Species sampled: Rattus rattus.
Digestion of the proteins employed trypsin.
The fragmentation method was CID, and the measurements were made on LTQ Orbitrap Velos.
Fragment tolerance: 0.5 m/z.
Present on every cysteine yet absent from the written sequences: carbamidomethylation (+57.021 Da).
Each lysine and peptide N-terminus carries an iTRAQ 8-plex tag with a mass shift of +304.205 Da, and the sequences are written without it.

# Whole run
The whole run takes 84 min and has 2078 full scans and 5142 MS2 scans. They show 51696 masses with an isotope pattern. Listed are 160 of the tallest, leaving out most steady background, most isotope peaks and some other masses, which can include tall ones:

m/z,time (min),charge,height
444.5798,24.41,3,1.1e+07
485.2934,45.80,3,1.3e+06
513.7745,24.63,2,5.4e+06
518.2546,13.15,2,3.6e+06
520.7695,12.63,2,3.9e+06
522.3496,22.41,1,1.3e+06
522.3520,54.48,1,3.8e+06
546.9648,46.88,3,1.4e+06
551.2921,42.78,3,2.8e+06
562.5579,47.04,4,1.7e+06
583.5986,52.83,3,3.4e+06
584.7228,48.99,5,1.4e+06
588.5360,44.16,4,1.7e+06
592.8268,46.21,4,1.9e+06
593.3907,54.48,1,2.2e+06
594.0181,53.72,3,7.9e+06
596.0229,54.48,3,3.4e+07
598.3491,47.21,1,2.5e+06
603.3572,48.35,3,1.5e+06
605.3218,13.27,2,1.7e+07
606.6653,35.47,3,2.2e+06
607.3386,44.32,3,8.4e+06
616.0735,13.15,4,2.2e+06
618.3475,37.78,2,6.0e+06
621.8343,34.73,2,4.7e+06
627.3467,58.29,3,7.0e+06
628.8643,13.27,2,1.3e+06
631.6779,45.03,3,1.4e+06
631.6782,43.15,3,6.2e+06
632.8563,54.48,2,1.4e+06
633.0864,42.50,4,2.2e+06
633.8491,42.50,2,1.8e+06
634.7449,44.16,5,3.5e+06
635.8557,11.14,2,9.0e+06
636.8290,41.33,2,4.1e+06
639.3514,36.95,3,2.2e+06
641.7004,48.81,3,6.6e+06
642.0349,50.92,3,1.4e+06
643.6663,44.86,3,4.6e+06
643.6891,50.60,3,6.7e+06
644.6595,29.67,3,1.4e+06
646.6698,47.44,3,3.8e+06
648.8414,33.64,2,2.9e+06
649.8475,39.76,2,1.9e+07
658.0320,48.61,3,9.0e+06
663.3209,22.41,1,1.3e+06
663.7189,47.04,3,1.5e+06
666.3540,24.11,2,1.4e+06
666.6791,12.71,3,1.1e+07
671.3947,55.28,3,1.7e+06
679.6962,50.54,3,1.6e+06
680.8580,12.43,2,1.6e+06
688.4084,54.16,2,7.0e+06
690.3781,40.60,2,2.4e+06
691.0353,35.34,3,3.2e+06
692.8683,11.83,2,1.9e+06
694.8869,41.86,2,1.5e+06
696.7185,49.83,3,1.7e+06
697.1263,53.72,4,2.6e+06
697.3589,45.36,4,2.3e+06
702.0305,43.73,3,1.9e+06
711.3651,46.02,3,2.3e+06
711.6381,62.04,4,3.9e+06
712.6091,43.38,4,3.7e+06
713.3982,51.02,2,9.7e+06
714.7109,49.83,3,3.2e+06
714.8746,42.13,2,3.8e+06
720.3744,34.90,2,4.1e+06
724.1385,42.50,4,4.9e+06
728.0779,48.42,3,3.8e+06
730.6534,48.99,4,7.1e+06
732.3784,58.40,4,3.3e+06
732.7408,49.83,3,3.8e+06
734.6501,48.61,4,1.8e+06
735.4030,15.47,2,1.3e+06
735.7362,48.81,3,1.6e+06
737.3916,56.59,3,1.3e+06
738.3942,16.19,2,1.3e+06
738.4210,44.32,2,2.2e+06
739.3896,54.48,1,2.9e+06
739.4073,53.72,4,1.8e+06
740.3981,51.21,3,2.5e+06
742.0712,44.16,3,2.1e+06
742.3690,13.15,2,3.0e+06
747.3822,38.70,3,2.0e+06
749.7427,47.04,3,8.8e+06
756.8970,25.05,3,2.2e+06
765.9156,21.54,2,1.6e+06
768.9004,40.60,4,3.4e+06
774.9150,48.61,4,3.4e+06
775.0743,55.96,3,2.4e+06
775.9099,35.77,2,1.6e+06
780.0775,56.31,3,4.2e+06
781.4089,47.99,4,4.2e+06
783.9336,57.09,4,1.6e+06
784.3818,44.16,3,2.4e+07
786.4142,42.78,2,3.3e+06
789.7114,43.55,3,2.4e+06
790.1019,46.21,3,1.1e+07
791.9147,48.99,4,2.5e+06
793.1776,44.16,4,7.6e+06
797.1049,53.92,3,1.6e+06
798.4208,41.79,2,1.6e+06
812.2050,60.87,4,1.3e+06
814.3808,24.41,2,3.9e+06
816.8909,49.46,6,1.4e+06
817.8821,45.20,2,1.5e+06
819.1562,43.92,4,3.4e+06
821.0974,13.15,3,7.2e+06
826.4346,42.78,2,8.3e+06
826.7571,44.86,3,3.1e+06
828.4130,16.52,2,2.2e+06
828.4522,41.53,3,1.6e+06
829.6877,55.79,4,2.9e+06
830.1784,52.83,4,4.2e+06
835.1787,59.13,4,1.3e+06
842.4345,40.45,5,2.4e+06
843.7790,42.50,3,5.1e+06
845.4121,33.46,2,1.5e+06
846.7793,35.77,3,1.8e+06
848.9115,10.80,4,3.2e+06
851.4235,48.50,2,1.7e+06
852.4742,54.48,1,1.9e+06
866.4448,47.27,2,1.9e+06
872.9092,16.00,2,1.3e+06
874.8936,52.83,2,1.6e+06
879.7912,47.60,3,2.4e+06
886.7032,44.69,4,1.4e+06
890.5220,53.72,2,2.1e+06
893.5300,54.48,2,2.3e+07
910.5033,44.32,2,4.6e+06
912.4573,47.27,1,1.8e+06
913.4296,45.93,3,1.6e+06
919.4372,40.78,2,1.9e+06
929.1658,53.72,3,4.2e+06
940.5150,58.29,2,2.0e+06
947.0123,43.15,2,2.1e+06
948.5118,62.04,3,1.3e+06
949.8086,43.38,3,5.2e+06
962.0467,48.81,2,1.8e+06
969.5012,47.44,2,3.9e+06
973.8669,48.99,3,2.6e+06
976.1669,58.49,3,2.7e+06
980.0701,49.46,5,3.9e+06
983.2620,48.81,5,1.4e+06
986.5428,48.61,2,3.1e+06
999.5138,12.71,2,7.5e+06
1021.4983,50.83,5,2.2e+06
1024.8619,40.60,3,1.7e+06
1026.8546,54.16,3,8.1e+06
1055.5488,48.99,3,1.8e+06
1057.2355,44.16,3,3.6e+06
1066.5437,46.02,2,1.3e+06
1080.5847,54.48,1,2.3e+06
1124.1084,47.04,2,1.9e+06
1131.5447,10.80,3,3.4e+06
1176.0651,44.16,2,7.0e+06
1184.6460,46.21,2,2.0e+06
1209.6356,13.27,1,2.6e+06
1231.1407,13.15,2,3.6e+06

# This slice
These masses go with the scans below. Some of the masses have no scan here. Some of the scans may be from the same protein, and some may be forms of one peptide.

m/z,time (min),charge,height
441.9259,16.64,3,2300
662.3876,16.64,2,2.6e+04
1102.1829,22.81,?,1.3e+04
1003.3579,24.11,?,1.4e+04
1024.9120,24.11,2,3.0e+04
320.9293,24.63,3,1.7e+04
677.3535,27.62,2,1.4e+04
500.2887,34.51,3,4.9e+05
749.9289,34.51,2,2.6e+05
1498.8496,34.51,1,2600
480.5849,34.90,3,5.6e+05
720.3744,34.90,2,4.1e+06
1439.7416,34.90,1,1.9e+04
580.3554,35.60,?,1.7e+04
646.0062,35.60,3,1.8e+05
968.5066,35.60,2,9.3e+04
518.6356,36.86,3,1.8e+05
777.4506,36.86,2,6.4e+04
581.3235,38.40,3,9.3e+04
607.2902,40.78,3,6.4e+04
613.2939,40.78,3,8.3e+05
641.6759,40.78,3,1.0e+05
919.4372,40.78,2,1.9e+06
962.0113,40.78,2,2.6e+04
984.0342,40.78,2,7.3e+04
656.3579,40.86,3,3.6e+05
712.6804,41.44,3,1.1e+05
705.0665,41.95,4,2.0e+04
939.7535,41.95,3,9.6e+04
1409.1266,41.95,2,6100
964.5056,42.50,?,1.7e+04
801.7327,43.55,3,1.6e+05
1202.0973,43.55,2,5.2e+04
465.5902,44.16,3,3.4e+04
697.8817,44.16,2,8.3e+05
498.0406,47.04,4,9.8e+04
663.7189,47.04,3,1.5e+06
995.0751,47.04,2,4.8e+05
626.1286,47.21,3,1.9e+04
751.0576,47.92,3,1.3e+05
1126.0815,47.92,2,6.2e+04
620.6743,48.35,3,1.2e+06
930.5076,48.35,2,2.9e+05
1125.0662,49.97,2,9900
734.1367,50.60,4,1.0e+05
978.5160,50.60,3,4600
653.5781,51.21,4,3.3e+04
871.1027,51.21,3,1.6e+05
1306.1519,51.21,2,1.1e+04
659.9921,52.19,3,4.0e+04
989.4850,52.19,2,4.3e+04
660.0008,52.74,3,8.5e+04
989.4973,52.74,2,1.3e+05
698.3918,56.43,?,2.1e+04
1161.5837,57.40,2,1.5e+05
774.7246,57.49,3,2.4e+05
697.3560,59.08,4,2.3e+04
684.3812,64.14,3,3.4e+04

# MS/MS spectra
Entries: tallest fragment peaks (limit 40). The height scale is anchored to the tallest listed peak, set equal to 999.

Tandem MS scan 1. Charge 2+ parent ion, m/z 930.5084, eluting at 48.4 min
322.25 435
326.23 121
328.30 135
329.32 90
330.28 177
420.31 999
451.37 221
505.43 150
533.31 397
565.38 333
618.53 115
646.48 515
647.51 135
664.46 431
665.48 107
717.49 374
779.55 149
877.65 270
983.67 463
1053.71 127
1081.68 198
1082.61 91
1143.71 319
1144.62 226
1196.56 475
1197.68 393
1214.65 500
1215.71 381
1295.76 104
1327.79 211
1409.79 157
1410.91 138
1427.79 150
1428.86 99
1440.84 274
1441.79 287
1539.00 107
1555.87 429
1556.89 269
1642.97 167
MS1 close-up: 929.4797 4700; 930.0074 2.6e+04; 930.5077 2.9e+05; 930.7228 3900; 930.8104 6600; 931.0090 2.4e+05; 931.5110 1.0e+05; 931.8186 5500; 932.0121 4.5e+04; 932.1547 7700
Assignments:
m/z 451.37: y1
m/z 565.38: y2
m/z 664.46: y3
m/z 779.55: y4
m/z 983.67: y6
m/z 1143.71: y7
m/z 1214.65: y8
m/z 1327.79: y9
m/z 1440.84: y10
m/z 420.31: b1
m/z 533.31: b2
m/z 646.48: b3
m/z 717.49: b4
m/z 877.65: b5
m/z 1081.68: b7
m/z 1196.56: b8
m/z 1295.76: b9
m/z 1409.79: b10
m/z 505.43: a2
m/z 618.53: a3
m/z 665.48: y3 iso1
m/z 1082.61: b7 iso1
m/z 1144.62: y7 iso1
m/z 1197.68: b8 iso1
m/z 1215.71: y8 iso1
m/z 1410.91: b10 iso1
m/z 1441.79: y10 iso1
Putative IDs: {"DIIACGFDVNK": "near certain, 99%"}

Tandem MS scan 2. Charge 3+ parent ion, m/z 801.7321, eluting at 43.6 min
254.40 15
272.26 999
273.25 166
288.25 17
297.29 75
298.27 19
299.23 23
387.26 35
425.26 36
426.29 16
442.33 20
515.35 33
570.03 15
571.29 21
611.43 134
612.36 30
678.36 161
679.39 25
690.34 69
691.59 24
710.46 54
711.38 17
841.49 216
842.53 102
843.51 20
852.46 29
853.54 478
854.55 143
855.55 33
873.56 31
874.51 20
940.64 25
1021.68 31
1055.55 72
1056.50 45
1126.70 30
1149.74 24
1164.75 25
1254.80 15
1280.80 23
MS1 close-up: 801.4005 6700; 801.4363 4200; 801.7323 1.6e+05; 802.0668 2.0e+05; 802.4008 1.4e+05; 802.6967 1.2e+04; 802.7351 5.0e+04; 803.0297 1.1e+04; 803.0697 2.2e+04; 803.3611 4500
Assignments:
m/z 272.26: y2
m/z 387.26: y3
m/z 515.35: y4
m/z 678.36: y5
m/z 841.49: y6
m/z 940.64: y7
m/z 1055.55: y8
m/z 1126.70: y9
m/z 690.34: b4
m/z 853.54: b5
m/z 1021.68: b7
m/z 1149.74: b8
m/z 679.39: y5 iso1
m/z 842.53: y6 iso1
m/z 854.55: b5 iso1
m/z 1056.50: y8 iso1
Putative IDs: {"GSQLYPAQQADVYYQDPR": "near certain, 99%"}

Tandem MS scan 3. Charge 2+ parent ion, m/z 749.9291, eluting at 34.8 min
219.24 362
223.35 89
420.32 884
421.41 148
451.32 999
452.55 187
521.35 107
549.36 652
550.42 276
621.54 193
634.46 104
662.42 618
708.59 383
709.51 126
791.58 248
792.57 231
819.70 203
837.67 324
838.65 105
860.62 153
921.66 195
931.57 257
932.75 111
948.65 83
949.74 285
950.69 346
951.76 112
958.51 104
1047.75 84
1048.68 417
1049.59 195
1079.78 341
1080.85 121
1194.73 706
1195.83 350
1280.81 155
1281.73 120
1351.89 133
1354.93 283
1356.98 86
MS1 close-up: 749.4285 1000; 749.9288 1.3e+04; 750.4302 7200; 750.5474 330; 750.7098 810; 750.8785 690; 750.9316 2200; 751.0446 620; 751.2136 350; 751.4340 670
Assignments:
m/z 451.32: y1
m/z 621.54: y3
m/z 708.59: y4
m/z 837.67: y5
m/z 950.69: y6
m/z 1079.78: y7
m/z 420.32: b1
m/z 549.36: b2
m/z 662.42: b3
m/z 791.58: b4
m/z 1048.68: b7
m/z 860.62: b5-H2O
m/z 931.57: b6-H2O
m/z 521.35: a2
m/z 634.46: a3
m/z 421.41: b1 iso1
m/z 709.51: y4 iso1
m/z 838.65: y5 iso1
m/z 932.75: b6-H2O iso1
m/z 951.76: y6 iso1
m/z 1049.59: b7 iso1
m/z 1080.85: y7 iso1
Putative IDs: {"DEIESAVK": "near certain, 99%"}

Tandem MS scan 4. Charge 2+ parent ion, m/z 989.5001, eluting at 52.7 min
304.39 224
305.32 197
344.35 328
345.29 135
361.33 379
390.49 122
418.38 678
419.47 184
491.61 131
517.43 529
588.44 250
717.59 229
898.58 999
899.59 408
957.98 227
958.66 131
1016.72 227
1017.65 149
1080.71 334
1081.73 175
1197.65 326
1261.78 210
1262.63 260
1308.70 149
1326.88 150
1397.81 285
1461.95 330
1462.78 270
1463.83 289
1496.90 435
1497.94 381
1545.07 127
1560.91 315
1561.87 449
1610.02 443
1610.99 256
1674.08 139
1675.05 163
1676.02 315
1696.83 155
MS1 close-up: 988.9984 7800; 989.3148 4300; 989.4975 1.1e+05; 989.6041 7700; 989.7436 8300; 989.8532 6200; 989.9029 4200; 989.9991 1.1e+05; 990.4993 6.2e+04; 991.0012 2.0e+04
Assignments:
m/z 304.39: y2
m/z 361.33: y3
m/z 898.58: y7
m/z 1261.78: y10
m/z 1461.95: y12
m/z 1560.91: y13
m/z 418.38: b1
m/z 517.43: b2
m/z 588.44: b3
m/z 717.59: b4
m/z 1080.71: b7
m/z 1675.05: b12
m/z 390.49: a1
m/z 419.47: b1 iso1
m/z 899.59: y7 iso1
m/z 1081.73: b7 iso1
m/z 1462.78: y12 iso1
Putative IDs: {"IVAETM(ox)DNYLFGER": "near certain, 99%"}

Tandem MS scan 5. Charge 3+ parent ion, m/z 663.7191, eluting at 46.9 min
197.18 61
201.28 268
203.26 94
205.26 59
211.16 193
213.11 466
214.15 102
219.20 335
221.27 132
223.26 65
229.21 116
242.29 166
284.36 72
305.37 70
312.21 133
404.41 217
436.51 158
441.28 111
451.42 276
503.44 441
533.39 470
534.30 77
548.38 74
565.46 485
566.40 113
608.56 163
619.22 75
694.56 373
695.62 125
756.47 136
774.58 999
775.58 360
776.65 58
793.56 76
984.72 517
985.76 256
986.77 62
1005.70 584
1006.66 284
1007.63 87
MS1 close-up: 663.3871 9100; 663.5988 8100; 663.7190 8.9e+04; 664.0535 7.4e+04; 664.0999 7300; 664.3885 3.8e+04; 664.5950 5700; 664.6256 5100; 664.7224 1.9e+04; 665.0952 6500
Assignments:
m/z 451.42: y1
m/z 565.46: y2
m/z 694.56: y3
m/z 1005.70: y6
m/z 503.44: y6++
m/z 608.56: y8++
m/z 404.41: b1
m/z 533.39: b2
m/z 774.58: b4
m/z 436.51: b5++
m/z 984.72: b6
m/z 548.38: y2-NH3
m/z 756.47: b4-H2O
m/z 534.30: b2 iso1
m/z 566.40: y2 iso1
m/z 695.62: y3 iso1
m/z 775.58: b4 iso1
m/z 985.76: b6 iso1
m/z 1006.66: y6 iso1
Putative IDs: {"VEIQPLPDVENK": "near certain, 99%"}

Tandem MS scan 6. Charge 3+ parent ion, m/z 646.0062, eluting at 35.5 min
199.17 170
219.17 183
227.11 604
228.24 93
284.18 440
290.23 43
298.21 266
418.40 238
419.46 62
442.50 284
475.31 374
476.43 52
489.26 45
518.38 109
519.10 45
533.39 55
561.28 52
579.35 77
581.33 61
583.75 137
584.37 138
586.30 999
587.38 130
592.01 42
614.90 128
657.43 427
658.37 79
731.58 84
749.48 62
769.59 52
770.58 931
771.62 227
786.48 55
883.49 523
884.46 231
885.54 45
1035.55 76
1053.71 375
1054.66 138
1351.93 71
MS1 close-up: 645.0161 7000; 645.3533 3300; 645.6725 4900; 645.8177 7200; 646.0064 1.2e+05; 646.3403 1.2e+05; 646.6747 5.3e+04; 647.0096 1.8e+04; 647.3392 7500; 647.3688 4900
Assignments:
m/z 290.23: y2
m/z 489.26: y4
m/z 586.30: y5
m/z 657.43: y6
m/z 786.48: y7
m/z 883.49: y8
m/z 442.50: y8++
m/z 583.75: y11++
m/z 731.58: y14++
m/z 418.40: b1
m/z 475.31: b2
m/z 770.58: b5
m/z 1053.71: b8
m/z 518.38: b8-H2O++
m/z 419.46: b1 iso1
m/z 476.43: b2 iso1
m/z 587.38: y5 iso1
m/z 658.37: y6 iso1
m/z 771.62: b5 iso1
m/z 884.46: y8 iso1
m/z 1054.66: b8 iso1
Putative IDs: {"LGPPTPGEPEAPAQDR": "near certain, 99%"}

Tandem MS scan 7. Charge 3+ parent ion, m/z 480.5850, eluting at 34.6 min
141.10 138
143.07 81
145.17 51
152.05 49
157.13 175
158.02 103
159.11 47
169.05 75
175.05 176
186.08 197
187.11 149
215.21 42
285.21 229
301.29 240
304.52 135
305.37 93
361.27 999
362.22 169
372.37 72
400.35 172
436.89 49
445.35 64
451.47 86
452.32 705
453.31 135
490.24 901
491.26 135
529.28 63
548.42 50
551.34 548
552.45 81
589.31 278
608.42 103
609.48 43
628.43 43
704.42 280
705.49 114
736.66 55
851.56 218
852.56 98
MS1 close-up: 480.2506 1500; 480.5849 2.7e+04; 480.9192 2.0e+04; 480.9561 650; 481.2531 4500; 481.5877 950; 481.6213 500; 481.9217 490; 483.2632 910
Assignments:
m/z 175.05: y1
m/z 361.27: y3
m/z 490.24: y4
m/z 589.31: y5
m/z 704.42: y6
m/z 445.35: y8++
m/z 452.32: b1
m/z 551.34: b2
m/z 608.42: b3
m/z 736.66: b4
m/z 851.56: b5
m/z 157.13: y1-H2O
m/z 362.22: y3 iso1
m/z 453.31: b1 iso1
m/z 491.26: y4 iso1
m/z 552.45: b2 iso1
m/z 609.48: b3 iso1
m/z 705.49: y6 iso1
m/z 852.56: b5 iso1
Putative IDs: {"FVGQDVEGER": "near certain, 99%"}

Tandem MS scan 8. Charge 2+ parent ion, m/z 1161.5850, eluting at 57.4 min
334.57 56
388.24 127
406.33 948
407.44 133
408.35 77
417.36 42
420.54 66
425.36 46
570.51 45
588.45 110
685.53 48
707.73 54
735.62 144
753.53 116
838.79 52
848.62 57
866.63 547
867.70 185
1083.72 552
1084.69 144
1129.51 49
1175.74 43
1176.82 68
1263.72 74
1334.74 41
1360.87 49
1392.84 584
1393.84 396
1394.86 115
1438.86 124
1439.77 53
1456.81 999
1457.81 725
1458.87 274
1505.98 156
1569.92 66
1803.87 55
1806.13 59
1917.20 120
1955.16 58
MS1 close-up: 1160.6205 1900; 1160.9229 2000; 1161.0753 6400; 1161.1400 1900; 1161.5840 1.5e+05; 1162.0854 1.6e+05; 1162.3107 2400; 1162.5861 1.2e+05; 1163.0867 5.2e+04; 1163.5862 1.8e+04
Assignments:
m/z 425.36: y3
m/z 685.53: y5
m/z 1456.81: y12
m/z 1569.92: y13
m/z 1803.87: y15
m/z 1917.20: y16
m/z 406.33: b1
m/z 753.53: b4
m/z 866.63: b5
m/z 1175.74: b8
m/z 1129.51: y9-H2O
m/z 1438.86: y12-H2O
m/z 588.45: b3-H2O
m/z 735.62: b4-H2O
m/z 848.62: b5-H2O
m/z 838.79: a5
m/z 407.44: b1 iso1
m/z 867.70: b5 iso1
m/z 1457.81: y12 iso1
Putative IDs: {"TISFIPPDGEFELM(ox)SYR": "very likely, 90%"}

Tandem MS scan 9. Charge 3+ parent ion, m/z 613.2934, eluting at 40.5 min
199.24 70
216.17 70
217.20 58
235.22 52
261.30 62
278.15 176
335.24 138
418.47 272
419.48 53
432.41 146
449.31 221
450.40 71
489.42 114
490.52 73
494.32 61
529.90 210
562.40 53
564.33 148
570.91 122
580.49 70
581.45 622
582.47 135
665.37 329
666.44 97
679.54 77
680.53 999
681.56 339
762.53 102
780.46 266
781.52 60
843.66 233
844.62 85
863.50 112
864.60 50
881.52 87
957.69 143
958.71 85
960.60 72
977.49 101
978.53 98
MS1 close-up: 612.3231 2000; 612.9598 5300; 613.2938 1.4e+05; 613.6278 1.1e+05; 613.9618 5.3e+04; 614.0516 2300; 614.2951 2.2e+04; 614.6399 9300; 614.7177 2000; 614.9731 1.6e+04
Assignments:
m/z 335.24: y2
m/z 449.31: y3
m/z 564.33: y4
m/z 665.37: y5
m/z 780.46: y6
m/z 881.52: y7
m/z 418.47: b1
m/z 581.45: b2
m/z 680.53: b3
m/z 843.66: b4
m/z 957.69: b5
m/z 529.90: b6++
m/z 977.49: y8-H2O
m/z 489.42: y8-H2O++
m/z 570.91: y9-H2O++
m/z 432.41: y7-H2O++ or y3-NH3
m/z 419.48: b1 iso1
m/z 450.40: y3 iso1
m/z 582.47: b2 iso1
m/z 666.44: y5 iso1
m/z 681.56: b3 iso1
m/z 781.52: y6 iso1
m/z 844.62: b4 iso1
m/z 958.71: b5 iso1
Putative IDs: {"LYVYNTDTDNCR": "near certain, 99%"}

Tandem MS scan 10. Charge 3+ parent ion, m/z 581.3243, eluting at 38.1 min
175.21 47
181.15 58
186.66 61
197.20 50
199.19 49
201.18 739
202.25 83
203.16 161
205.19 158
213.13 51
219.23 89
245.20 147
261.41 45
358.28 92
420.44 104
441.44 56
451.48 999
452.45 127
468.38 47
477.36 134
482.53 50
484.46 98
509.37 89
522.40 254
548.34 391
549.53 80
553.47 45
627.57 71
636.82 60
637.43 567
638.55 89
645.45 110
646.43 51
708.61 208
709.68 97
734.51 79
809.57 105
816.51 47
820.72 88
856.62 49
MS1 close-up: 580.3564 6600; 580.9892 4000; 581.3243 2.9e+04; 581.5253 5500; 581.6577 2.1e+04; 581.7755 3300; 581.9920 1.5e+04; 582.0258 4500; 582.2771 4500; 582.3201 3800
Assignments:
m/z 451.48: y1
m/z 522.40: y2
m/z 637.43: y3
m/z 708.61: y4
m/z 809.57: y5
m/z 420.44: b1
m/z 477.36: b2
m/z 820.72: b5
m/z 553.47: b8++
m/z 548.34: a3
m/z 645.45: a4
m/z 452.45: y1 iso1
m/z 638.55: y3 iso1
m/z 709.68: y4 iso1
Putative IDs: {"DGVPM(ox)LTADAK": "near certain, 99%"}

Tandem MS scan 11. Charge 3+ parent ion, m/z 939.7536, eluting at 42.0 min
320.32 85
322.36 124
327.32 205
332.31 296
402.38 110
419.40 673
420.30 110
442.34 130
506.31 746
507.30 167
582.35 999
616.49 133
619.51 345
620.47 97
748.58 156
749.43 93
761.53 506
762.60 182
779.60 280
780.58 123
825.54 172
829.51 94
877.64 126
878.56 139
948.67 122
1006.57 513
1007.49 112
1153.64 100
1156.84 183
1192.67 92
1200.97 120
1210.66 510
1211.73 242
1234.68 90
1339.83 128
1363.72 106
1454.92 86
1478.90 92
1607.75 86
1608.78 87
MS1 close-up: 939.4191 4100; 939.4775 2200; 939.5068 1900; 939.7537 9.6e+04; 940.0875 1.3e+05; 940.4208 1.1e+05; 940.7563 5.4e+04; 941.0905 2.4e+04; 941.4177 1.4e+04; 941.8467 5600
Assignments:
m/z 322.36: y2
m/z 419.40: y3
m/z 506.31: y4
m/z 619.51: y5
m/z 748.58: y6
m/z 877.64: y7
m/z 1006.57: y8
m/z 1153.64: y9
m/z 1210.66: y10
m/z 1339.83: y11
m/z 442.34: b1
m/z 616.49: b3
m/z 779.60: b4
m/z 1234.68: b9
m/z 1363.72: b10
m/z 1478.90: b11
m/z 1607.75: b12
m/z 1156.84: b18++
m/z 402.38: y3-NH3
m/z 1192.67: y10-H2O
m/z 761.53: b4-H2O
m/z 420.30: y3 iso1
m/z 507.30: y4 iso1
m/z 620.47: y5 iso1
m/z 749.43: y6 iso1
m/z 762.60: b4-H2O iso1
m/z 780.58: b4 iso1
m/z 1007.49: y8 iso1
m/z 1211.73: y10 iso1
m/z 1608.78: b12 iso1
Putative IDs: {"HSSYPAGTEEDEGM(ox)EEELSPFR": "near certain, 99%"}

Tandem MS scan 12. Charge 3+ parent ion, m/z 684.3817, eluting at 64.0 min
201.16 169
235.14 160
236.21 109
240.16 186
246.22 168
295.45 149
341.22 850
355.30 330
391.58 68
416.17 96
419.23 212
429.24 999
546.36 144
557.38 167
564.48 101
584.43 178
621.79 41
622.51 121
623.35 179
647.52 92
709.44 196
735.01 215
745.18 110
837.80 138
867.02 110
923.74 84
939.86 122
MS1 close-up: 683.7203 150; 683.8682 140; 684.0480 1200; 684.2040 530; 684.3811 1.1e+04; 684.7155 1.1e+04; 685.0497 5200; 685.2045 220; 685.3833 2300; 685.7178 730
Assignments: none made
Putative IDs: not identified

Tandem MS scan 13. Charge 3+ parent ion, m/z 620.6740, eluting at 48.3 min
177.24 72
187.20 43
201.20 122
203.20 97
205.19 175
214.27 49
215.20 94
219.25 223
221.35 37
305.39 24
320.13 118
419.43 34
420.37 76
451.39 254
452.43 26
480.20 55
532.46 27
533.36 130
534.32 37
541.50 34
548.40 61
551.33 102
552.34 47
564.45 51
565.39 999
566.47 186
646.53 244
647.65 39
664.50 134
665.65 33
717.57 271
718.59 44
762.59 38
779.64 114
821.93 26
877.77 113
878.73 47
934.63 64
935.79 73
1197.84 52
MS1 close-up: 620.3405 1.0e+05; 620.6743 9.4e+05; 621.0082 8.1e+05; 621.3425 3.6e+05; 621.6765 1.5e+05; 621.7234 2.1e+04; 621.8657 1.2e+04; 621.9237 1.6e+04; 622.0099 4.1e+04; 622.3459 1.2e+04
The same neutral mass as scan 1, at another charge and at about the same time. Recurring here: that scan's b2, b3, b4, b5, y1, y2, y3 and y4.
Assignments:
m/z 451.39: y1
m/z 565.39: y2
m/z 664.50: y3
m/z 779.64: y4
m/z 420.37: b1
m/z 533.36: b2
m/z 646.53: b3
m/z 717.57: b4
m/z 877.77: b5
m/z 934.63: b6
m/z 541.50: b7++
m/z 548.40: y2-NH3
m/z 762.59: y4-NH3
m/z 532.46: b7-H2O++
m/z 452.43: y1 iso1
m/z 534.32: b2 iso1
m/z 566.47: y2 iso1
m/z 647.65: b3 iso1
m/z 665.65: y3 iso1
m/z 718.59: b4 iso1
m/z 878.73: b5 iso1
Putative IDs: {"DIIACGFDVNK": "near certain, 99%"}

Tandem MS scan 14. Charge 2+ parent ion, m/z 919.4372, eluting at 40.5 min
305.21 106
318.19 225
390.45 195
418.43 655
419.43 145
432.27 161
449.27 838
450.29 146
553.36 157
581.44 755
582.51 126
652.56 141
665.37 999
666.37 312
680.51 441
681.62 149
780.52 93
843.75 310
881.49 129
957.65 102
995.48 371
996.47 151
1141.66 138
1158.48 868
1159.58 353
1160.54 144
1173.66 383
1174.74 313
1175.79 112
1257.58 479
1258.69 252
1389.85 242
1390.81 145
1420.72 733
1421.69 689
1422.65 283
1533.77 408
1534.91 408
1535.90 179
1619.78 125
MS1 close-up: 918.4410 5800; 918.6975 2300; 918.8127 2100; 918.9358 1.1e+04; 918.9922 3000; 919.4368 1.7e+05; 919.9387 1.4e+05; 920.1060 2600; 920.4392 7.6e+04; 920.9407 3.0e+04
The same neutral mass as scan 9, at another charge and at about the same time. The peaks in common include that scan's b2, b3, b4, b5, y3, y5, y6 and y7.
Assignments:
m/z 449.27: y3
m/z 665.37: y5
m/z 780.52: y6
m/z 881.49: y7
m/z 995.48: y8
m/z 1158.48: y9
m/z 1257.58: y10
m/z 1420.72: y11
m/z 418.43: b1
m/z 581.44: b2
m/z 680.51: b3
m/z 843.75: b4
m/z 957.65: b5
m/z 1173.66: b7
m/z 1389.85: b9
m/z 318.19: y2-NH3
m/z 390.45: a1
m/z 553.36: a2
m/z 652.56: a3
m/z 432.27: y3-NH3 or y7-H2O++
m/z 419.43: b1 iso1
m/z 450.29: y3 iso1
m/z 582.51: b2 iso1
m/z 666.37: y5 iso1
m/z 681.62: b3 iso1
m/z 996.47: y8 iso1
m/z 1159.58: y9 iso1
m/z 1174.74: b7 iso1
m/z 1258.69: y10 iso1
m/z 1390.81: b9 iso1
m/z 1421.69: y11 iso1
Putative IDs: {"LYVYNTDTDNCR": "near certain, 99%"}

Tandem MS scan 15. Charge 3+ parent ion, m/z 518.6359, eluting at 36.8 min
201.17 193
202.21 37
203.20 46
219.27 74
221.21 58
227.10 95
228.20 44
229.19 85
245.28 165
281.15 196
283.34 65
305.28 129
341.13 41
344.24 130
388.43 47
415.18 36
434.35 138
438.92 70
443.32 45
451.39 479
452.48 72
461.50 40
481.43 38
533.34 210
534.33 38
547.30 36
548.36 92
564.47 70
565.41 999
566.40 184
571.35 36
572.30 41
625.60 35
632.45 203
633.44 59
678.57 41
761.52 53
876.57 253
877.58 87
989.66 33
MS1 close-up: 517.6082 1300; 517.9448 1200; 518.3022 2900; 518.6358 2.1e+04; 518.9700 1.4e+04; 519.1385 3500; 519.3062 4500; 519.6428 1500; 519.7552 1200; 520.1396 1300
Assignments:
m/z 451.39: y1
m/z 565.41: y2
m/z 283.34: y2++
m/z 678.57: y3
m/z 434.35: b1
m/z 533.34: b2
m/z 632.45: b3
m/z 761.52: b4
m/z 876.57: b5
m/z 438.92: b5++
m/z 989.66: b6
m/z 548.36: y2-NH3
m/z 388.43: y4-H2O++
m/z 452.48: y1 iso1
m/z 534.33: b2 iso1
m/z 566.40: y2 iso1
m/z 633.44: b3 iso1
m/z 877.58: b5 iso1
Putative IDs: {"EVVEDINK": "near certain, 99%"}

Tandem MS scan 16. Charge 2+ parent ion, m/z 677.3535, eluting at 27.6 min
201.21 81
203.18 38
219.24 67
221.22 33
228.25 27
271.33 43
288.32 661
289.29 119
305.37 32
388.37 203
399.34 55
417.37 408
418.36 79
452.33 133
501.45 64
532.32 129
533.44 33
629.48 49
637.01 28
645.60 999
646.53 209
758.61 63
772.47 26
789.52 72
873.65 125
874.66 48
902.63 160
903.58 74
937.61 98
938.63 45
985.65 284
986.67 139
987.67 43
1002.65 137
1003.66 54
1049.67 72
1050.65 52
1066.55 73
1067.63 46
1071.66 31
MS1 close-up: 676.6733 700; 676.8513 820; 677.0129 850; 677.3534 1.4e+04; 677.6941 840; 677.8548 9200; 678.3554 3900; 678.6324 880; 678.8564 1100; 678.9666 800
Assignments:
m/z 288.32: y2
m/z 417.37: y3
m/z 532.32: y4
m/z 789.52: y6
m/z 902.63: y7
m/z 452.33: b1
m/z 937.61: b5
m/z 1066.55: b6
m/z 271.33: y2-NH3
m/z 399.34: y3-H2O
m/z 772.47: y6-NH3
m/z 1049.67: b6-NH3
m/z 418.36: y3 iso1
m/z 533.44: y4 iso1
m/z 903.58: y7 iso1
m/z 938.63: b5 iso1
m/z 1050.65: b6-NH3 iso1
m/z 1067.63: b6 iso1
Putative IDs: {"M(ox)LQEDELR": "near certain, 99%"}

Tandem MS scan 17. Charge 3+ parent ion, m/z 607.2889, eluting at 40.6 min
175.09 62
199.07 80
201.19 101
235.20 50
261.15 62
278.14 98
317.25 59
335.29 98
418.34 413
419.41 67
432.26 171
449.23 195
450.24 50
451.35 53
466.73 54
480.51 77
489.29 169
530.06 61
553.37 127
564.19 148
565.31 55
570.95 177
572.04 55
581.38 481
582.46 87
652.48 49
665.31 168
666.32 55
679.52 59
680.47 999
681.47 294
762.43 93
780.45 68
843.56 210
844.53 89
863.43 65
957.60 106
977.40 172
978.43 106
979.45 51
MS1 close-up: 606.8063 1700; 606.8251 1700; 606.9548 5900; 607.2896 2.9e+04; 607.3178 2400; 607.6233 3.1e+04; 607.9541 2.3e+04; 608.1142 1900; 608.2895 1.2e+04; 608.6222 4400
Assignments:
m/z 175.09: y1
m/z 335.29: y2
m/z 449.23: y3
m/z 564.19: y4
m/z 665.31: y5
m/z 780.45: y6
m/z 863.43: y7
m/z 432.26: y7++
m/z 977.40: y8
m/z 489.29: y8++
m/z 570.95: y9++
m/z 418.34: b1
m/z 581.38: b2
m/z 680.47: b3
m/z 843.56: b4
m/z 957.60: b5
m/z 317.25: y2-H2O
m/z 553.37: a2
m/z 652.48: a3
m/z 419.41: b1 iso1
m/z 450.24: y3 iso1
m/z 565.31: y4 iso1
m/z 582.46: b2 iso1
m/z 666.32: y5 iso1
m/z 681.47: b3 iso1
m/z 844.53: b4 iso1
m/z 978.43: y8 iso1
Putative IDs: {"LYVYNT(-h2o)DTDNCR": "toss-up, 50%", "LYVYNTD(-h2o)TDNCR": "toss-up, 40%"}
The fragments leave the site open.

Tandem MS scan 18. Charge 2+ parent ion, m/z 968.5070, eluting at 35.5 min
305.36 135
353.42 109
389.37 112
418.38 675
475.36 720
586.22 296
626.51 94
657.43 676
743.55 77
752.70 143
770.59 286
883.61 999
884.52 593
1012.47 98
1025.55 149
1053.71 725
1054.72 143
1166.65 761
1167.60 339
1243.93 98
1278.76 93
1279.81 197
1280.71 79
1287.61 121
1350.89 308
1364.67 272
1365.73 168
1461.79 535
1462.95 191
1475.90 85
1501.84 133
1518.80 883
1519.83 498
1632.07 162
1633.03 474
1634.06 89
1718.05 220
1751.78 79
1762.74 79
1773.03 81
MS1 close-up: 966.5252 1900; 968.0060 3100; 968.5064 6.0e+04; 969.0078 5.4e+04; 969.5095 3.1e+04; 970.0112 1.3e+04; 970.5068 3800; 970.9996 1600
Same neutral mass as scan 6, in a different charge state and at about the same time. Shared peaks include that scan's b2, b5, b8, y5, y6 and y8.
Assignments:
m/z 586.22: y5
m/z 657.43: y6
m/z 883.61: y8
m/z 1012.47: y9
m/z 1166.65: y11
m/z 1364.67: y13
m/z 1461.79: y14
m/z 1518.80: y15
m/z 475.36: b2
m/z 770.59: b5
m/z 1053.71: b8
m/z 1279.81: b10
m/z 1350.89: b11
m/z 752.70: b5-H2O
m/z 418.38: b1 or y3
m/z 1501.84: y15-NH3 or b13-NH3
m/z 884.52: y8 iso1
m/z 1054.72: b8 iso1
m/z 1167.60: y11 iso1
m/z 1280.71: b10 iso1
m/z 1365.73: y13 iso1
m/z 1462.95: y14 iso1
m/z 1519.83: y15 iso1
Putative IDs: {"LGPPTPGEPEAPAQDR": "near certain, 99%"}

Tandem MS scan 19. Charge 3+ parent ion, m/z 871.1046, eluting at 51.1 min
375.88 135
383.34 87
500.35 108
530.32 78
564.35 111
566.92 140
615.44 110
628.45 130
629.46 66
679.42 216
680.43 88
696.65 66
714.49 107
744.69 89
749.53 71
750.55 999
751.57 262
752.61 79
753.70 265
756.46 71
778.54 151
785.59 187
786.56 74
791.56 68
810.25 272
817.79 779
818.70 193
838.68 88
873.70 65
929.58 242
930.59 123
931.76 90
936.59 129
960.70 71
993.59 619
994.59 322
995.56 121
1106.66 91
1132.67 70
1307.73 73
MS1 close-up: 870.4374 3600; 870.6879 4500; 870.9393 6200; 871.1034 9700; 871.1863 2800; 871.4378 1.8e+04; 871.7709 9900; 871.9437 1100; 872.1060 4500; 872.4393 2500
Assignments:
m/z 564.35: y4
m/z 679.42: y5
m/z 778.54: y6
m/z 936.59: y8
m/z 993.59: y9
m/z 1106.66: y10
m/z 1307.73: y12
m/z 750.55: b4
m/z 375.88: b4++
m/z 960.70: b6
m/z 1132.67: b8
m/z 566.92: b8++
m/z 696.65: b11++
m/z 753.70: b12++
m/z 810.25: b13++
m/z 838.68: b14++
m/z 530.32: b2-H2O
m/z 744.69: b12-H2O++
m/z 680.43: y5 iso1
m/z 751.57: b4 iso1
m/z 994.59: y9 iso1
Putative IDs: {"RSSDPLGDTASNLGSAVDELM(ox)R": "near certain, 99%"}

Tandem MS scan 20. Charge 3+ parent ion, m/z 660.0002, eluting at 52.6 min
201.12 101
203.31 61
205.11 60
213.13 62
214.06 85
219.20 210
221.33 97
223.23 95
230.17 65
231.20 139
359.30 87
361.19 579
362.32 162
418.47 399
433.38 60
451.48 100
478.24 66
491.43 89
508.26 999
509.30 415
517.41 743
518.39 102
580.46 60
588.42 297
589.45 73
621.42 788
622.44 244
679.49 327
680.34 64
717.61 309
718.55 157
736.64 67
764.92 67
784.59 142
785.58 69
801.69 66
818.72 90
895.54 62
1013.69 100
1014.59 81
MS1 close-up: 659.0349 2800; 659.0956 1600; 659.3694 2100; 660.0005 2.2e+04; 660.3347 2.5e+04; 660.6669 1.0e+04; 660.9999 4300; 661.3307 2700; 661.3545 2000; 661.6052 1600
The same neutral mass as scan 4, in a different charge state and at about the same time. Recurring here: scan 4's b1, b2, b3, b4 and y3.
Assignments:
m/z 361.19: y3
m/z 508.26: y4
m/z 621.42: y5
m/z 784.59: y6
m/z 1013.69: y8
m/z 418.47: b1
m/z 517.41: b2
m/z 588.42: b3
m/z 717.61: b4
m/z 359.30: b4++
m/z 818.72: b5
m/z 679.49: b9++
m/z 491.43: y4-NH3
m/z 362.32: y3 iso1
m/z 509.30: y4 iso1
m/z 518.39: b2 iso1
m/z 589.45: b3 iso1
m/z 622.44: y5 iso1
m/z 718.55: b4 iso1
m/z 785.58: y6 iso1
m/z 1014.59: y8 iso1
Putative IDs: {"IVAETM(ox)DNYLFGER": "near certain, 99%"}

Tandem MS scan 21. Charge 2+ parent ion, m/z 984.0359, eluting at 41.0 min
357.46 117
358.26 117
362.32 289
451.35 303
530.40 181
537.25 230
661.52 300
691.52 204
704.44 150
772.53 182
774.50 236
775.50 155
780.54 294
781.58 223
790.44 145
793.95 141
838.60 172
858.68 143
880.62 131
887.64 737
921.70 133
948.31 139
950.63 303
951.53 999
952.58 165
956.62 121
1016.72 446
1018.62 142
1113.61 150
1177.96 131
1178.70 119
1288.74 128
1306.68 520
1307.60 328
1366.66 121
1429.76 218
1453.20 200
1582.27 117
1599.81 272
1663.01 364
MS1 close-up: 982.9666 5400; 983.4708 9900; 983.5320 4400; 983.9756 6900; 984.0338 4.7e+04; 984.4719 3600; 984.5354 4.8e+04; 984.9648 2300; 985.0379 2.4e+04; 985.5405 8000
Assignments:
m/z 451.35: y1
m/z 661.52: y3
m/z 790.44: y4
m/z 1016.72: y6
m/z 362.32: b1
m/z 691.52: b4
m/z 838.60: b5
m/z 951.53: b6
m/z 1306.68: b9
m/z 772.53: y4-H2O
m/z 1288.74: b9-H2O
m/z 952.58: b6 iso1
m/z 1307.60: b9 iso1
Putative IDs: {"GAEEM(ox)LPEEPLK": "near certain, 99%"}

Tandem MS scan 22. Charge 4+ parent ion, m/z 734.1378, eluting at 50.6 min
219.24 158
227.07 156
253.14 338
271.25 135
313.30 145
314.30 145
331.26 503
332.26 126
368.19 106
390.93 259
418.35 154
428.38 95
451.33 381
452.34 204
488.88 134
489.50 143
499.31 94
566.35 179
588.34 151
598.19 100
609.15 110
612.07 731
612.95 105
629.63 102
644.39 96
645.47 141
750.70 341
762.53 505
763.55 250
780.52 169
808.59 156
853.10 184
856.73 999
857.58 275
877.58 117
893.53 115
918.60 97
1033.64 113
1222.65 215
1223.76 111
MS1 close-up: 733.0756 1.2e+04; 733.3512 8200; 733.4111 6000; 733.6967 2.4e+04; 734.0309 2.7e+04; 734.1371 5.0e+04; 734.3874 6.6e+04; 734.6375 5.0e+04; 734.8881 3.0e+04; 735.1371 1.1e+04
Assignments:
m/z 331.26: y2
m/z 750.70: y13++
m/z 856.73: y15++
m/z 780.52: b4
m/z 390.93: b4++
m/z 893.53: b5
m/z 1222.65: b8
m/z 612.07: b8++
m/z 313.30: y2-H2O
m/z 644.39: y5-H2O
m/z 762.53: b4-H2O
m/z 763.55: b4-H2O iso1
m/z 1223.76: b8 iso1
Putative IDs: {"FRGDITLDPDTANPELVLSEDRR": "very likely, 90%"}

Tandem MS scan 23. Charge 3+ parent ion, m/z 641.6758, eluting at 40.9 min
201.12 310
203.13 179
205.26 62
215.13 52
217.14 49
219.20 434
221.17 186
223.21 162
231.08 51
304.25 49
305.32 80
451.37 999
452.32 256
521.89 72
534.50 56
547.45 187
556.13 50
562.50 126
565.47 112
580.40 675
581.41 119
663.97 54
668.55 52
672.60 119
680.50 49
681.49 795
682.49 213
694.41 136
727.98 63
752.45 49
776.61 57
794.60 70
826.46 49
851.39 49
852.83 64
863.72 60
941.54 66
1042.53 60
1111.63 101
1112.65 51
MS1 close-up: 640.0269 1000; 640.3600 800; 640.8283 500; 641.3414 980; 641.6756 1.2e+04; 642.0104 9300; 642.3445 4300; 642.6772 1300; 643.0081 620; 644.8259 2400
Assignments:
m/z 451.37: y1
m/z 580.40: y2
m/z 681.49: y3
m/z 794.60: y4
m/z 668.55: b3
m/z 826.46: b5
m/z 941.54: b6
m/z 1042.53: b7
m/z 521.89: b7++
m/z 565.47: b8++
m/z 672.60: b10++
m/z 776.61: y4-H2O
m/z 1111.63: b8-H2O
m/z 581.41: y2 iso1
m/z 682.49: y3 iso1
m/z 1112.65: b8-H2O iso1
Putative IDs: {"FSEASDTSLTEK": "near certain, 99%"}

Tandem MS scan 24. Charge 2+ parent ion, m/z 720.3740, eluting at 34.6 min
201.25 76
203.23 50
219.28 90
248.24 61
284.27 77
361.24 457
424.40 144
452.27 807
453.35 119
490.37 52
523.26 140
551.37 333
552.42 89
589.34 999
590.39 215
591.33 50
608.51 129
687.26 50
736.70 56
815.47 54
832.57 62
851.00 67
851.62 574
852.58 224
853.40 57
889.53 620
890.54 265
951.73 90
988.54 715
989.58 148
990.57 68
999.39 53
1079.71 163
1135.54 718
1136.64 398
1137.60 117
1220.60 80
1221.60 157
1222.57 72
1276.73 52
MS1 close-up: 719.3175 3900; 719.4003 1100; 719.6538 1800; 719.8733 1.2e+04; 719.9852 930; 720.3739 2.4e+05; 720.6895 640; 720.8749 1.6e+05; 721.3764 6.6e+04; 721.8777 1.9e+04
The same neutral mass as scan 7, in a different charge state and at about the same time. Shared peaks include that scan's b1, b2, b3, b4, b5, y3, y4 and y5.
Assignments:
m/z 361.24: y3
m/z 490.37: y4
m/z 589.34: y5
m/z 832.57: y7
m/z 889.53: y8
m/z 988.54: y9
m/z 452.27: b1
m/z 551.37: b2
m/z 608.51: b3
m/z 736.70: b4
m/z 851.62: b5
m/z 1079.71: b7
m/z 687.26: y6-NH3
m/z 815.47: y7-NH3
m/z 424.40: a1
m/z 523.26: a2
m/z 453.35: b1 iso1
m/z 552.42: b2 iso1
m/z 852.58: b5 iso1
m/z 890.54: y8 iso1
m/z 989.58: y9 iso1
Putative IDs: {"FVGQDVEGER": "near certain, 99%"}

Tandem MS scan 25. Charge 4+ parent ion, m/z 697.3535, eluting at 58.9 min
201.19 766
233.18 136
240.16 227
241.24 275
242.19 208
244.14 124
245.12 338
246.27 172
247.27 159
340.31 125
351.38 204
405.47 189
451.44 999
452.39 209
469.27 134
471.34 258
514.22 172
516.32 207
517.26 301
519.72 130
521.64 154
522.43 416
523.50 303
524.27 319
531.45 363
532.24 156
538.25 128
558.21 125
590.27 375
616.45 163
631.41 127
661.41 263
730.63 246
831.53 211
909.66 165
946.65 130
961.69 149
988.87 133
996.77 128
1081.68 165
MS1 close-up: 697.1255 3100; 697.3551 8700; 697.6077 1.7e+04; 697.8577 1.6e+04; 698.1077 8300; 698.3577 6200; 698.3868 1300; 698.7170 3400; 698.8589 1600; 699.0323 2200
Assignments: none made
Putative IDs: unassigned

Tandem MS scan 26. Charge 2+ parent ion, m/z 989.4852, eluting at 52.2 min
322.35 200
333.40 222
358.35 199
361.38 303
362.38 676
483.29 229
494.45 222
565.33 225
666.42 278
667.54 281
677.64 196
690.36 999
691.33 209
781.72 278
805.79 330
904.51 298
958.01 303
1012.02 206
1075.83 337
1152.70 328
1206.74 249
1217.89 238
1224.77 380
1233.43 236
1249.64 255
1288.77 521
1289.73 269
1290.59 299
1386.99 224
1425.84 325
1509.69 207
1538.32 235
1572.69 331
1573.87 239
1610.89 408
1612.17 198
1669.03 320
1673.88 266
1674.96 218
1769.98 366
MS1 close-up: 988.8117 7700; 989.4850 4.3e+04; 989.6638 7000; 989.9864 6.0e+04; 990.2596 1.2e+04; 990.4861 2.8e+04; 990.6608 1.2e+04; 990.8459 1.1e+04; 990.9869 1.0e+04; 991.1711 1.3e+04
Assignments:
m/z 361.38: y3
m/z 690.36: y6
m/z 805.79: y7
m/z 904.51: y8
m/z 1425.84: y12
m/z 1572.69: y13
m/z 666.42: b3
m/z 1288.77: b8
m/z 691.33: y6 iso1
m/z 1289.73: b8 iso1
m/z 1573.87: y13 iso1
Putative IDs: {"TFLNM(ox)FVDSNQDAR": "near certain, 99%"}

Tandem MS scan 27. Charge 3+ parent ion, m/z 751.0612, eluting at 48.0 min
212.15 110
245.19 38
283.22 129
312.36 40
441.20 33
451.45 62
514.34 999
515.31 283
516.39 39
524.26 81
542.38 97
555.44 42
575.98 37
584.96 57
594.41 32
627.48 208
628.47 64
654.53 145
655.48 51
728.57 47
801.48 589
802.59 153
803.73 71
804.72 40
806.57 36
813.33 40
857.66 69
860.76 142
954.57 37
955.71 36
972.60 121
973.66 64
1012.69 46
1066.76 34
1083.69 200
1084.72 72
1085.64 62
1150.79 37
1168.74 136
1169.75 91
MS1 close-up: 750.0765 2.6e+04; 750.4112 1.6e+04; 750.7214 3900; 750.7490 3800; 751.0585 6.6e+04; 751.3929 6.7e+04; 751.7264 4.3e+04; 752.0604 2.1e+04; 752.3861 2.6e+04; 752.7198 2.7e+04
Assignments:
m/z 514.34: y4
m/z 627.48: y5
m/z 728.57: y6
m/z 857.66: y7
m/z 972.60: y8
m/z 1168.74: y10
m/z 584.96: y10++
m/z 555.44: b2
m/z 654.53: b3
m/z 801.48: b4
m/z 1012.69: b6
m/z 1083.69: b7
m/z 542.38: b7++
m/z 954.57: y8-H2O
m/z 1150.79: y10-H2O
m/z 575.98: y10-H2O++
m/z 860.76: b13-H2O++
m/z 515.31: y4 iso1
m/z 628.47: y5 iso1
m/z 655.48: b3 iso1
m/z 802.59: b4 iso1
m/z 973.66: y8 iso1
m/z 1084.72: b7 iso1
m/z 1169.75: y10 iso1
Putative IDs: {"SYVM(ox)PNAPVDETLPLER": "very likely, 90%"}

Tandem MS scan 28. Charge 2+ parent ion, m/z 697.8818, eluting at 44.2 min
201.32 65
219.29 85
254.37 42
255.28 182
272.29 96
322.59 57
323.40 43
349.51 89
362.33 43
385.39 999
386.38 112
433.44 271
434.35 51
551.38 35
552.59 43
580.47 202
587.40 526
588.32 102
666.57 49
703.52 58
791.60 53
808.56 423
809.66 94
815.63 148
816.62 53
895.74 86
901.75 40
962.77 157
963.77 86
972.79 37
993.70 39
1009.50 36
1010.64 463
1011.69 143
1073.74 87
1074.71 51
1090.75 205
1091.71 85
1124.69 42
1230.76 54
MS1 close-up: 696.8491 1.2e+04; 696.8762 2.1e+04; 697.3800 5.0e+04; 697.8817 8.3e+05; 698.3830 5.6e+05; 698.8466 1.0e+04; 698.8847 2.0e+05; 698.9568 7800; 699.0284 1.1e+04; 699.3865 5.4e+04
Assignments:
m/z 272.29: y2
m/z 385.39: y3
m/z 587.40: y5
m/z 815.63: y7
m/z 962.77: y8
m/z 433.44: b1
m/z 580.47: b2
m/z 808.56: b4
m/z 895.74: b5
m/z 1010.64: b6
m/z 254.37: y2-H2O
m/z 255.28: y2-NH3
m/z 791.60: b4-NH3
m/z 993.70: b6-NH3
m/z 552.59: a2
m/z 386.38: y3 iso1
m/z 434.35: b1 iso1
m/z 588.32: y5 iso1
m/z 809.66: b4 iso1
m/z 816.62: y7 iso1
m/z 963.77: y8 iso1
m/z 1011.69: b6 iso1
Putative IDs: {"QFLDSDIPR": "near certain, 99%"}

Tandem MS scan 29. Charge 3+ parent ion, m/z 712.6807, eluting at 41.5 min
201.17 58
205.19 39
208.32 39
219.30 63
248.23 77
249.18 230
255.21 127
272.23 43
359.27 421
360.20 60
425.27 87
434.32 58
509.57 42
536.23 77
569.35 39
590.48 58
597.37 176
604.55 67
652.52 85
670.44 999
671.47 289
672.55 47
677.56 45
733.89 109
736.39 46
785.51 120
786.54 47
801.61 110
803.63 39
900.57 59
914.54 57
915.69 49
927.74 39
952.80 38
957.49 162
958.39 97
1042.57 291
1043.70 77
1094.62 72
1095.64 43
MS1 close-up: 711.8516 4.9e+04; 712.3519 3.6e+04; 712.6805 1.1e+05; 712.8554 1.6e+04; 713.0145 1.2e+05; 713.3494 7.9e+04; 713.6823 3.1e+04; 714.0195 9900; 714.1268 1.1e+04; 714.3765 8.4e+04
Assignments:
m/z 272.23: y2
m/z 359.27: y3
m/z 670.44: y6
m/z 785.51: y7
m/z 900.57: y8
m/z 957.49: y9
m/z 1094.62: y10
m/z 434.32: b1
m/z 597.37: b2
m/z 801.61: b4
m/z 914.54: b5
m/z 1042.57: b6
m/z 590.48: b7++
m/z 733.89: b10++
m/z 255.21: y2-NH3
m/z 569.35: a2
m/z 360.20: y3 iso1
m/z 671.47: y6 iso1
m/z 786.54: y7 iso1
m/z 958.39: y9 iso1
m/z 1043.70: b6 iso1
m/z 1095.64: y10 iso1
Putative IDs: {"EYFGLQHGDDPVDSPR": "near certain, 99%"}

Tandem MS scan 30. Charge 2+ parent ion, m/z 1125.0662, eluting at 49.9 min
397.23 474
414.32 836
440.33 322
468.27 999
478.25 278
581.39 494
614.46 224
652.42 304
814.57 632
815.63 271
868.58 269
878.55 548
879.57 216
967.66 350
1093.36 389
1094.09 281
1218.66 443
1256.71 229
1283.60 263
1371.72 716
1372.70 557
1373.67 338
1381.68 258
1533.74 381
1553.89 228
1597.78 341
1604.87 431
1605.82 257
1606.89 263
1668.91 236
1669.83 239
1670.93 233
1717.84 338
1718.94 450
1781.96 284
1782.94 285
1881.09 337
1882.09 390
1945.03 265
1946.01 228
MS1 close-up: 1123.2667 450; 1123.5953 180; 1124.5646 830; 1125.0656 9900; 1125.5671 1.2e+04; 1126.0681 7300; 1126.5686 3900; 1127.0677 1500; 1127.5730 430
Assignments:
m/z 478.25: y4
m/z 878.55: y8
m/z 1381.68: y12
m/z 1597.78: y14
m/z 1668.91: y15
m/z 1781.96: y16
m/z 468.27: b1
m/z 581.39: b2
m/z 652.42: b3
m/z 868.58: b5
m/z 967.66: b6
m/z 1256.71: b8
m/z 1371.72: b9
m/z 1553.89: b11-H2O
m/z 440.33: a1
m/z 879.57: y8 iso1
m/z 1372.70: b9 iso1
m/z 1669.83: y15 iso1
m/z 1782.94: y16 iso1
Putative IDs: {"YIASEVCEDSITVGM(ox)VR": "very likely, 90%"}

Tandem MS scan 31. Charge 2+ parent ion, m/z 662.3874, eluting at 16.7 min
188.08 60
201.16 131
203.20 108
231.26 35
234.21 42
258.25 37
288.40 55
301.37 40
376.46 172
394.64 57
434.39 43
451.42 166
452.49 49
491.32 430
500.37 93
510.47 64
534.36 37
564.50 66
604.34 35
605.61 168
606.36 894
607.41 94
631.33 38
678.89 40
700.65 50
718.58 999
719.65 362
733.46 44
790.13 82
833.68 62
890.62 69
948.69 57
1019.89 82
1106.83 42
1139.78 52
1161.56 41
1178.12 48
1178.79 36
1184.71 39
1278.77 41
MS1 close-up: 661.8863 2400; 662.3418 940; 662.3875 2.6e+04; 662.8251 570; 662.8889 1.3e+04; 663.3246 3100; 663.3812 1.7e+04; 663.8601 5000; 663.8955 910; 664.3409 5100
Assignments:
m/z 451.42: y1
m/z 564.50: y2
m/z 718.58: y4
m/z 833.68: y5
m/z 948.69: y6
m/z 376.46: b1
m/z 491.32: b2
m/z 606.36: b3
m/z 434.39: y1-NH3
m/z 700.65: y4-H2O
m/z 452.49: y1 iso1
m/z 607.41: b3 iso1
m/z 719.65: y4 iso1
Putative IDs: {"ADDPGIK": "near certain, 99%"}

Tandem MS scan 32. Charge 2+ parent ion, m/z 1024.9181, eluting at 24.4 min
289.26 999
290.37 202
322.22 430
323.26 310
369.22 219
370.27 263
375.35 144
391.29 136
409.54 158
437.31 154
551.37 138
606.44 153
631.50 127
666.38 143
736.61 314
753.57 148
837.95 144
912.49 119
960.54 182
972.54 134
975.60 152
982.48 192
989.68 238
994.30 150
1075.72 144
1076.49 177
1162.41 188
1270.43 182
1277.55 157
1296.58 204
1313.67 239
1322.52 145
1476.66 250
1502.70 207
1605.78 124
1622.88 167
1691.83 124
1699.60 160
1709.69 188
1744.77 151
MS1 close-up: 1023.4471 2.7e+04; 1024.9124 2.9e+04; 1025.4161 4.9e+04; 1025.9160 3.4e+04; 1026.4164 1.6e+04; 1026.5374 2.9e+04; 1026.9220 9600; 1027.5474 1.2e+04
Assignments: none made
Putative IDs: none found

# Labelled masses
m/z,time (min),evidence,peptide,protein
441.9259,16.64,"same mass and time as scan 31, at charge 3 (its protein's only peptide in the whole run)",ADDPGIK,Clvs1 (rests on one peptide)
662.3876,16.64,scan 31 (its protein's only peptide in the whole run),ADDPGIK,Clvs1 (rests on one peptide)
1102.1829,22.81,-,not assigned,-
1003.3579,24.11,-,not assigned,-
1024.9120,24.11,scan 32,not assigned,-
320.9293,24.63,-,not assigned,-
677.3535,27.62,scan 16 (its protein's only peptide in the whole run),M(ox)LQEDELR,Arf5 (rests on one peptide)
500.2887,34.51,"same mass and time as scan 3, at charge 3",DEIESAVK,Wars1
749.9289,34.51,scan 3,DEIESAVK,Wars1
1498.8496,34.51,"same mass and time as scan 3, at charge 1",DEIESAVK,Wars1
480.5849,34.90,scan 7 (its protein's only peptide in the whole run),FVGQDVEGER,Ctps1 (rests on one peptide)
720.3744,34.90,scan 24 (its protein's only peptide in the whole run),FVGQDVEGER,Ctps1 (rests on one peptide)
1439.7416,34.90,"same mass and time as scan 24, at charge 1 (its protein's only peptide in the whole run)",FVGQDVEGER,Ctps1 (rests on one peptide)
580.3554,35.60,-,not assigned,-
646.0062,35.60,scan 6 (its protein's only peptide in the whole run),LGPPTPGEPEAPAQDR,Zfp385a (rests on one peptide)
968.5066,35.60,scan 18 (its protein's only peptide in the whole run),LGPPTPGEPEAPAQDR,Zfp385a (rests on one peptide)
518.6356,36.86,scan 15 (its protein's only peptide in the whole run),EVVEDINK,Bag5 (rests on one peptide)
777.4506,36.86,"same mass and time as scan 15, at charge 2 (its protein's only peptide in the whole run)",EVVEDINK,Bag5 (rests on one peptide)
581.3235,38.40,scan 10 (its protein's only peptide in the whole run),DGVPM(ox)LTADAK,F11r (rests on one peptide)
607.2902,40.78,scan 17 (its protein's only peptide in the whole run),LYVYNT(-h2o)DTDNCR (site uncertain),Gorasp2 (rests on one peptide)
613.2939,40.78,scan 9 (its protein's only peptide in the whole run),LYVYNTDTDNCR,Gorasp2 (rests on one peptide)
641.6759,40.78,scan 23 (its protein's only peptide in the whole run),FSEASDTSLTEK,Mcm3ap (rests on one peptide)
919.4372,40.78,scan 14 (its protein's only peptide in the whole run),LYVYNTDTDNCR,Gorasp2 (rests on one peptide)
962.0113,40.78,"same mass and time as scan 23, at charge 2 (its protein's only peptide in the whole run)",FSEASDTSLTEK,Mcm3ap (rests on one peptide)
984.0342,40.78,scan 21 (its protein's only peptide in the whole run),GAEEM(ox)LPEEPLK,Erap1 (rests on one peptide)
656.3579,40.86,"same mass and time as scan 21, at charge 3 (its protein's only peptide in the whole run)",GAEEM(ox)LPEEPLK,Erap1 (rests on one peptide)
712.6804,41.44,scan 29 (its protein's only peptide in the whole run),EYFGLQHGDDPVDSPR,Ptpn3 (rests on one peptide)
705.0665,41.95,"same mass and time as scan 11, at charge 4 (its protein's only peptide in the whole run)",HSSYPAGTEEDEGM(ox)EEELSPFR,Bad (rests on one peptide)
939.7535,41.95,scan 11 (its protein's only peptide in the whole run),HSSYPAGTEEDEGM(ox)EEELSPFR,Bad (rests on one peptide)
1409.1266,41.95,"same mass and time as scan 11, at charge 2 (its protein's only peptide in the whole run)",HSSYPAGTEEDEGM(ox)EEELSPFR,Bad (rests on one peptide)
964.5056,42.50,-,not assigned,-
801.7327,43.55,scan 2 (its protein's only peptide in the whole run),GSQLYPAQQADVYYQDPR,Rc3h1 (rests on one peptide)
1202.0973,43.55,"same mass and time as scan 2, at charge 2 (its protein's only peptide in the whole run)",GSQLYPAQQADVYYQDPR,Rc3h1 (rests on one peptide)
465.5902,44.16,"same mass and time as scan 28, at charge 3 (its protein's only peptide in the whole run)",QFLDSDIPR,Kif1a (rests on one peptide)
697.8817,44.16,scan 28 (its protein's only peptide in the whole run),QFLDSDIPR,Kif1a (rests on one peptide)
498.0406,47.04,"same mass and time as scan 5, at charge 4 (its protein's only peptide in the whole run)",VEIQPLPDVENK,Map7d2 (rests on one peptide)
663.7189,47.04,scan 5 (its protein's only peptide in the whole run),VEIQPLPDVENK,Map7d2 (rests on one peptide)
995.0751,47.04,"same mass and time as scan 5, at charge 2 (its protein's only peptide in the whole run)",VEIQPLPDVENK,Map7d2 (rests on one peptide)
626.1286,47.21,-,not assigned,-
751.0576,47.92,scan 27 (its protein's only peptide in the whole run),SYVM(ox)PNAPVDETLPLER,Endog (rests on one peptide)
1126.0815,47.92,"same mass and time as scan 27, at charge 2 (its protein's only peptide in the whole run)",SYVM(ox)PNAPVDETLPLER,Endog (rests on one peptide)
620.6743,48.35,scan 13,DIIACGFDVNK,Wars1
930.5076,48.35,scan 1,DIIACGFDVNK,Wars1
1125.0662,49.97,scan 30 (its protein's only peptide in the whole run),YIASEVCEDSITVGM(ox)VR,Dnmt3a (rests on one peptide)
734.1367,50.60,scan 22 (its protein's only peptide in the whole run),FRGDITLDPDTANPELVLSEDRR,Trim11 (rests on one peptide)
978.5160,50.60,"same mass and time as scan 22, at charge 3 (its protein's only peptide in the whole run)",FRGDITLDPDTANPELVLSEDRR,Trim11 (rests on one peptide)
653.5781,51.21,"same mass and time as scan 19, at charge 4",RSSDPLGDTASNLGSAVDELM(ox)R,Huwe1
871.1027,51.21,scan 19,RSSDPLGDTASNLGSAVDELM(ox)R,Huwe1
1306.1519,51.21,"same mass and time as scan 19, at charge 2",RSSDPLGDTASNLGSAVDELM(ox)R,Huwe1
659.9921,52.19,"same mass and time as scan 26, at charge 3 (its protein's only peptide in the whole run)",TFLNM(ox)FVDSNQDAR,Med14 (rests on one peptide)
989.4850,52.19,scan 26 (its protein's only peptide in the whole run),TFLNM(ox)FVDSNQDAR,Med14 (rests on one peptide)
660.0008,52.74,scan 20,IVAETM(ox)DNYLFGER,Nifk
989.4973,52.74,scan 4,IVAETM(ox)DNYLFGER,Nifk
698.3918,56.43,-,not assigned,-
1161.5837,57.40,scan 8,TISFIPPDGEFELM(ox)SYR,Ap1m1
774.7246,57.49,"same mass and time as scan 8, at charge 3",TISFIPPDGEFELM(ox)SYR,Ap1m1
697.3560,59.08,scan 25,not assigned,-
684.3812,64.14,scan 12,not assigned,-

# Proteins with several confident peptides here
- Scans 1, 3 and 13: 2 peptides of Tryptophan--tRNA ligase, cytoplasmic (Wars1, Q6P7B0, Rattus norvegicus). These scans cover residues 38-45 and 225-235 of its 481 residues.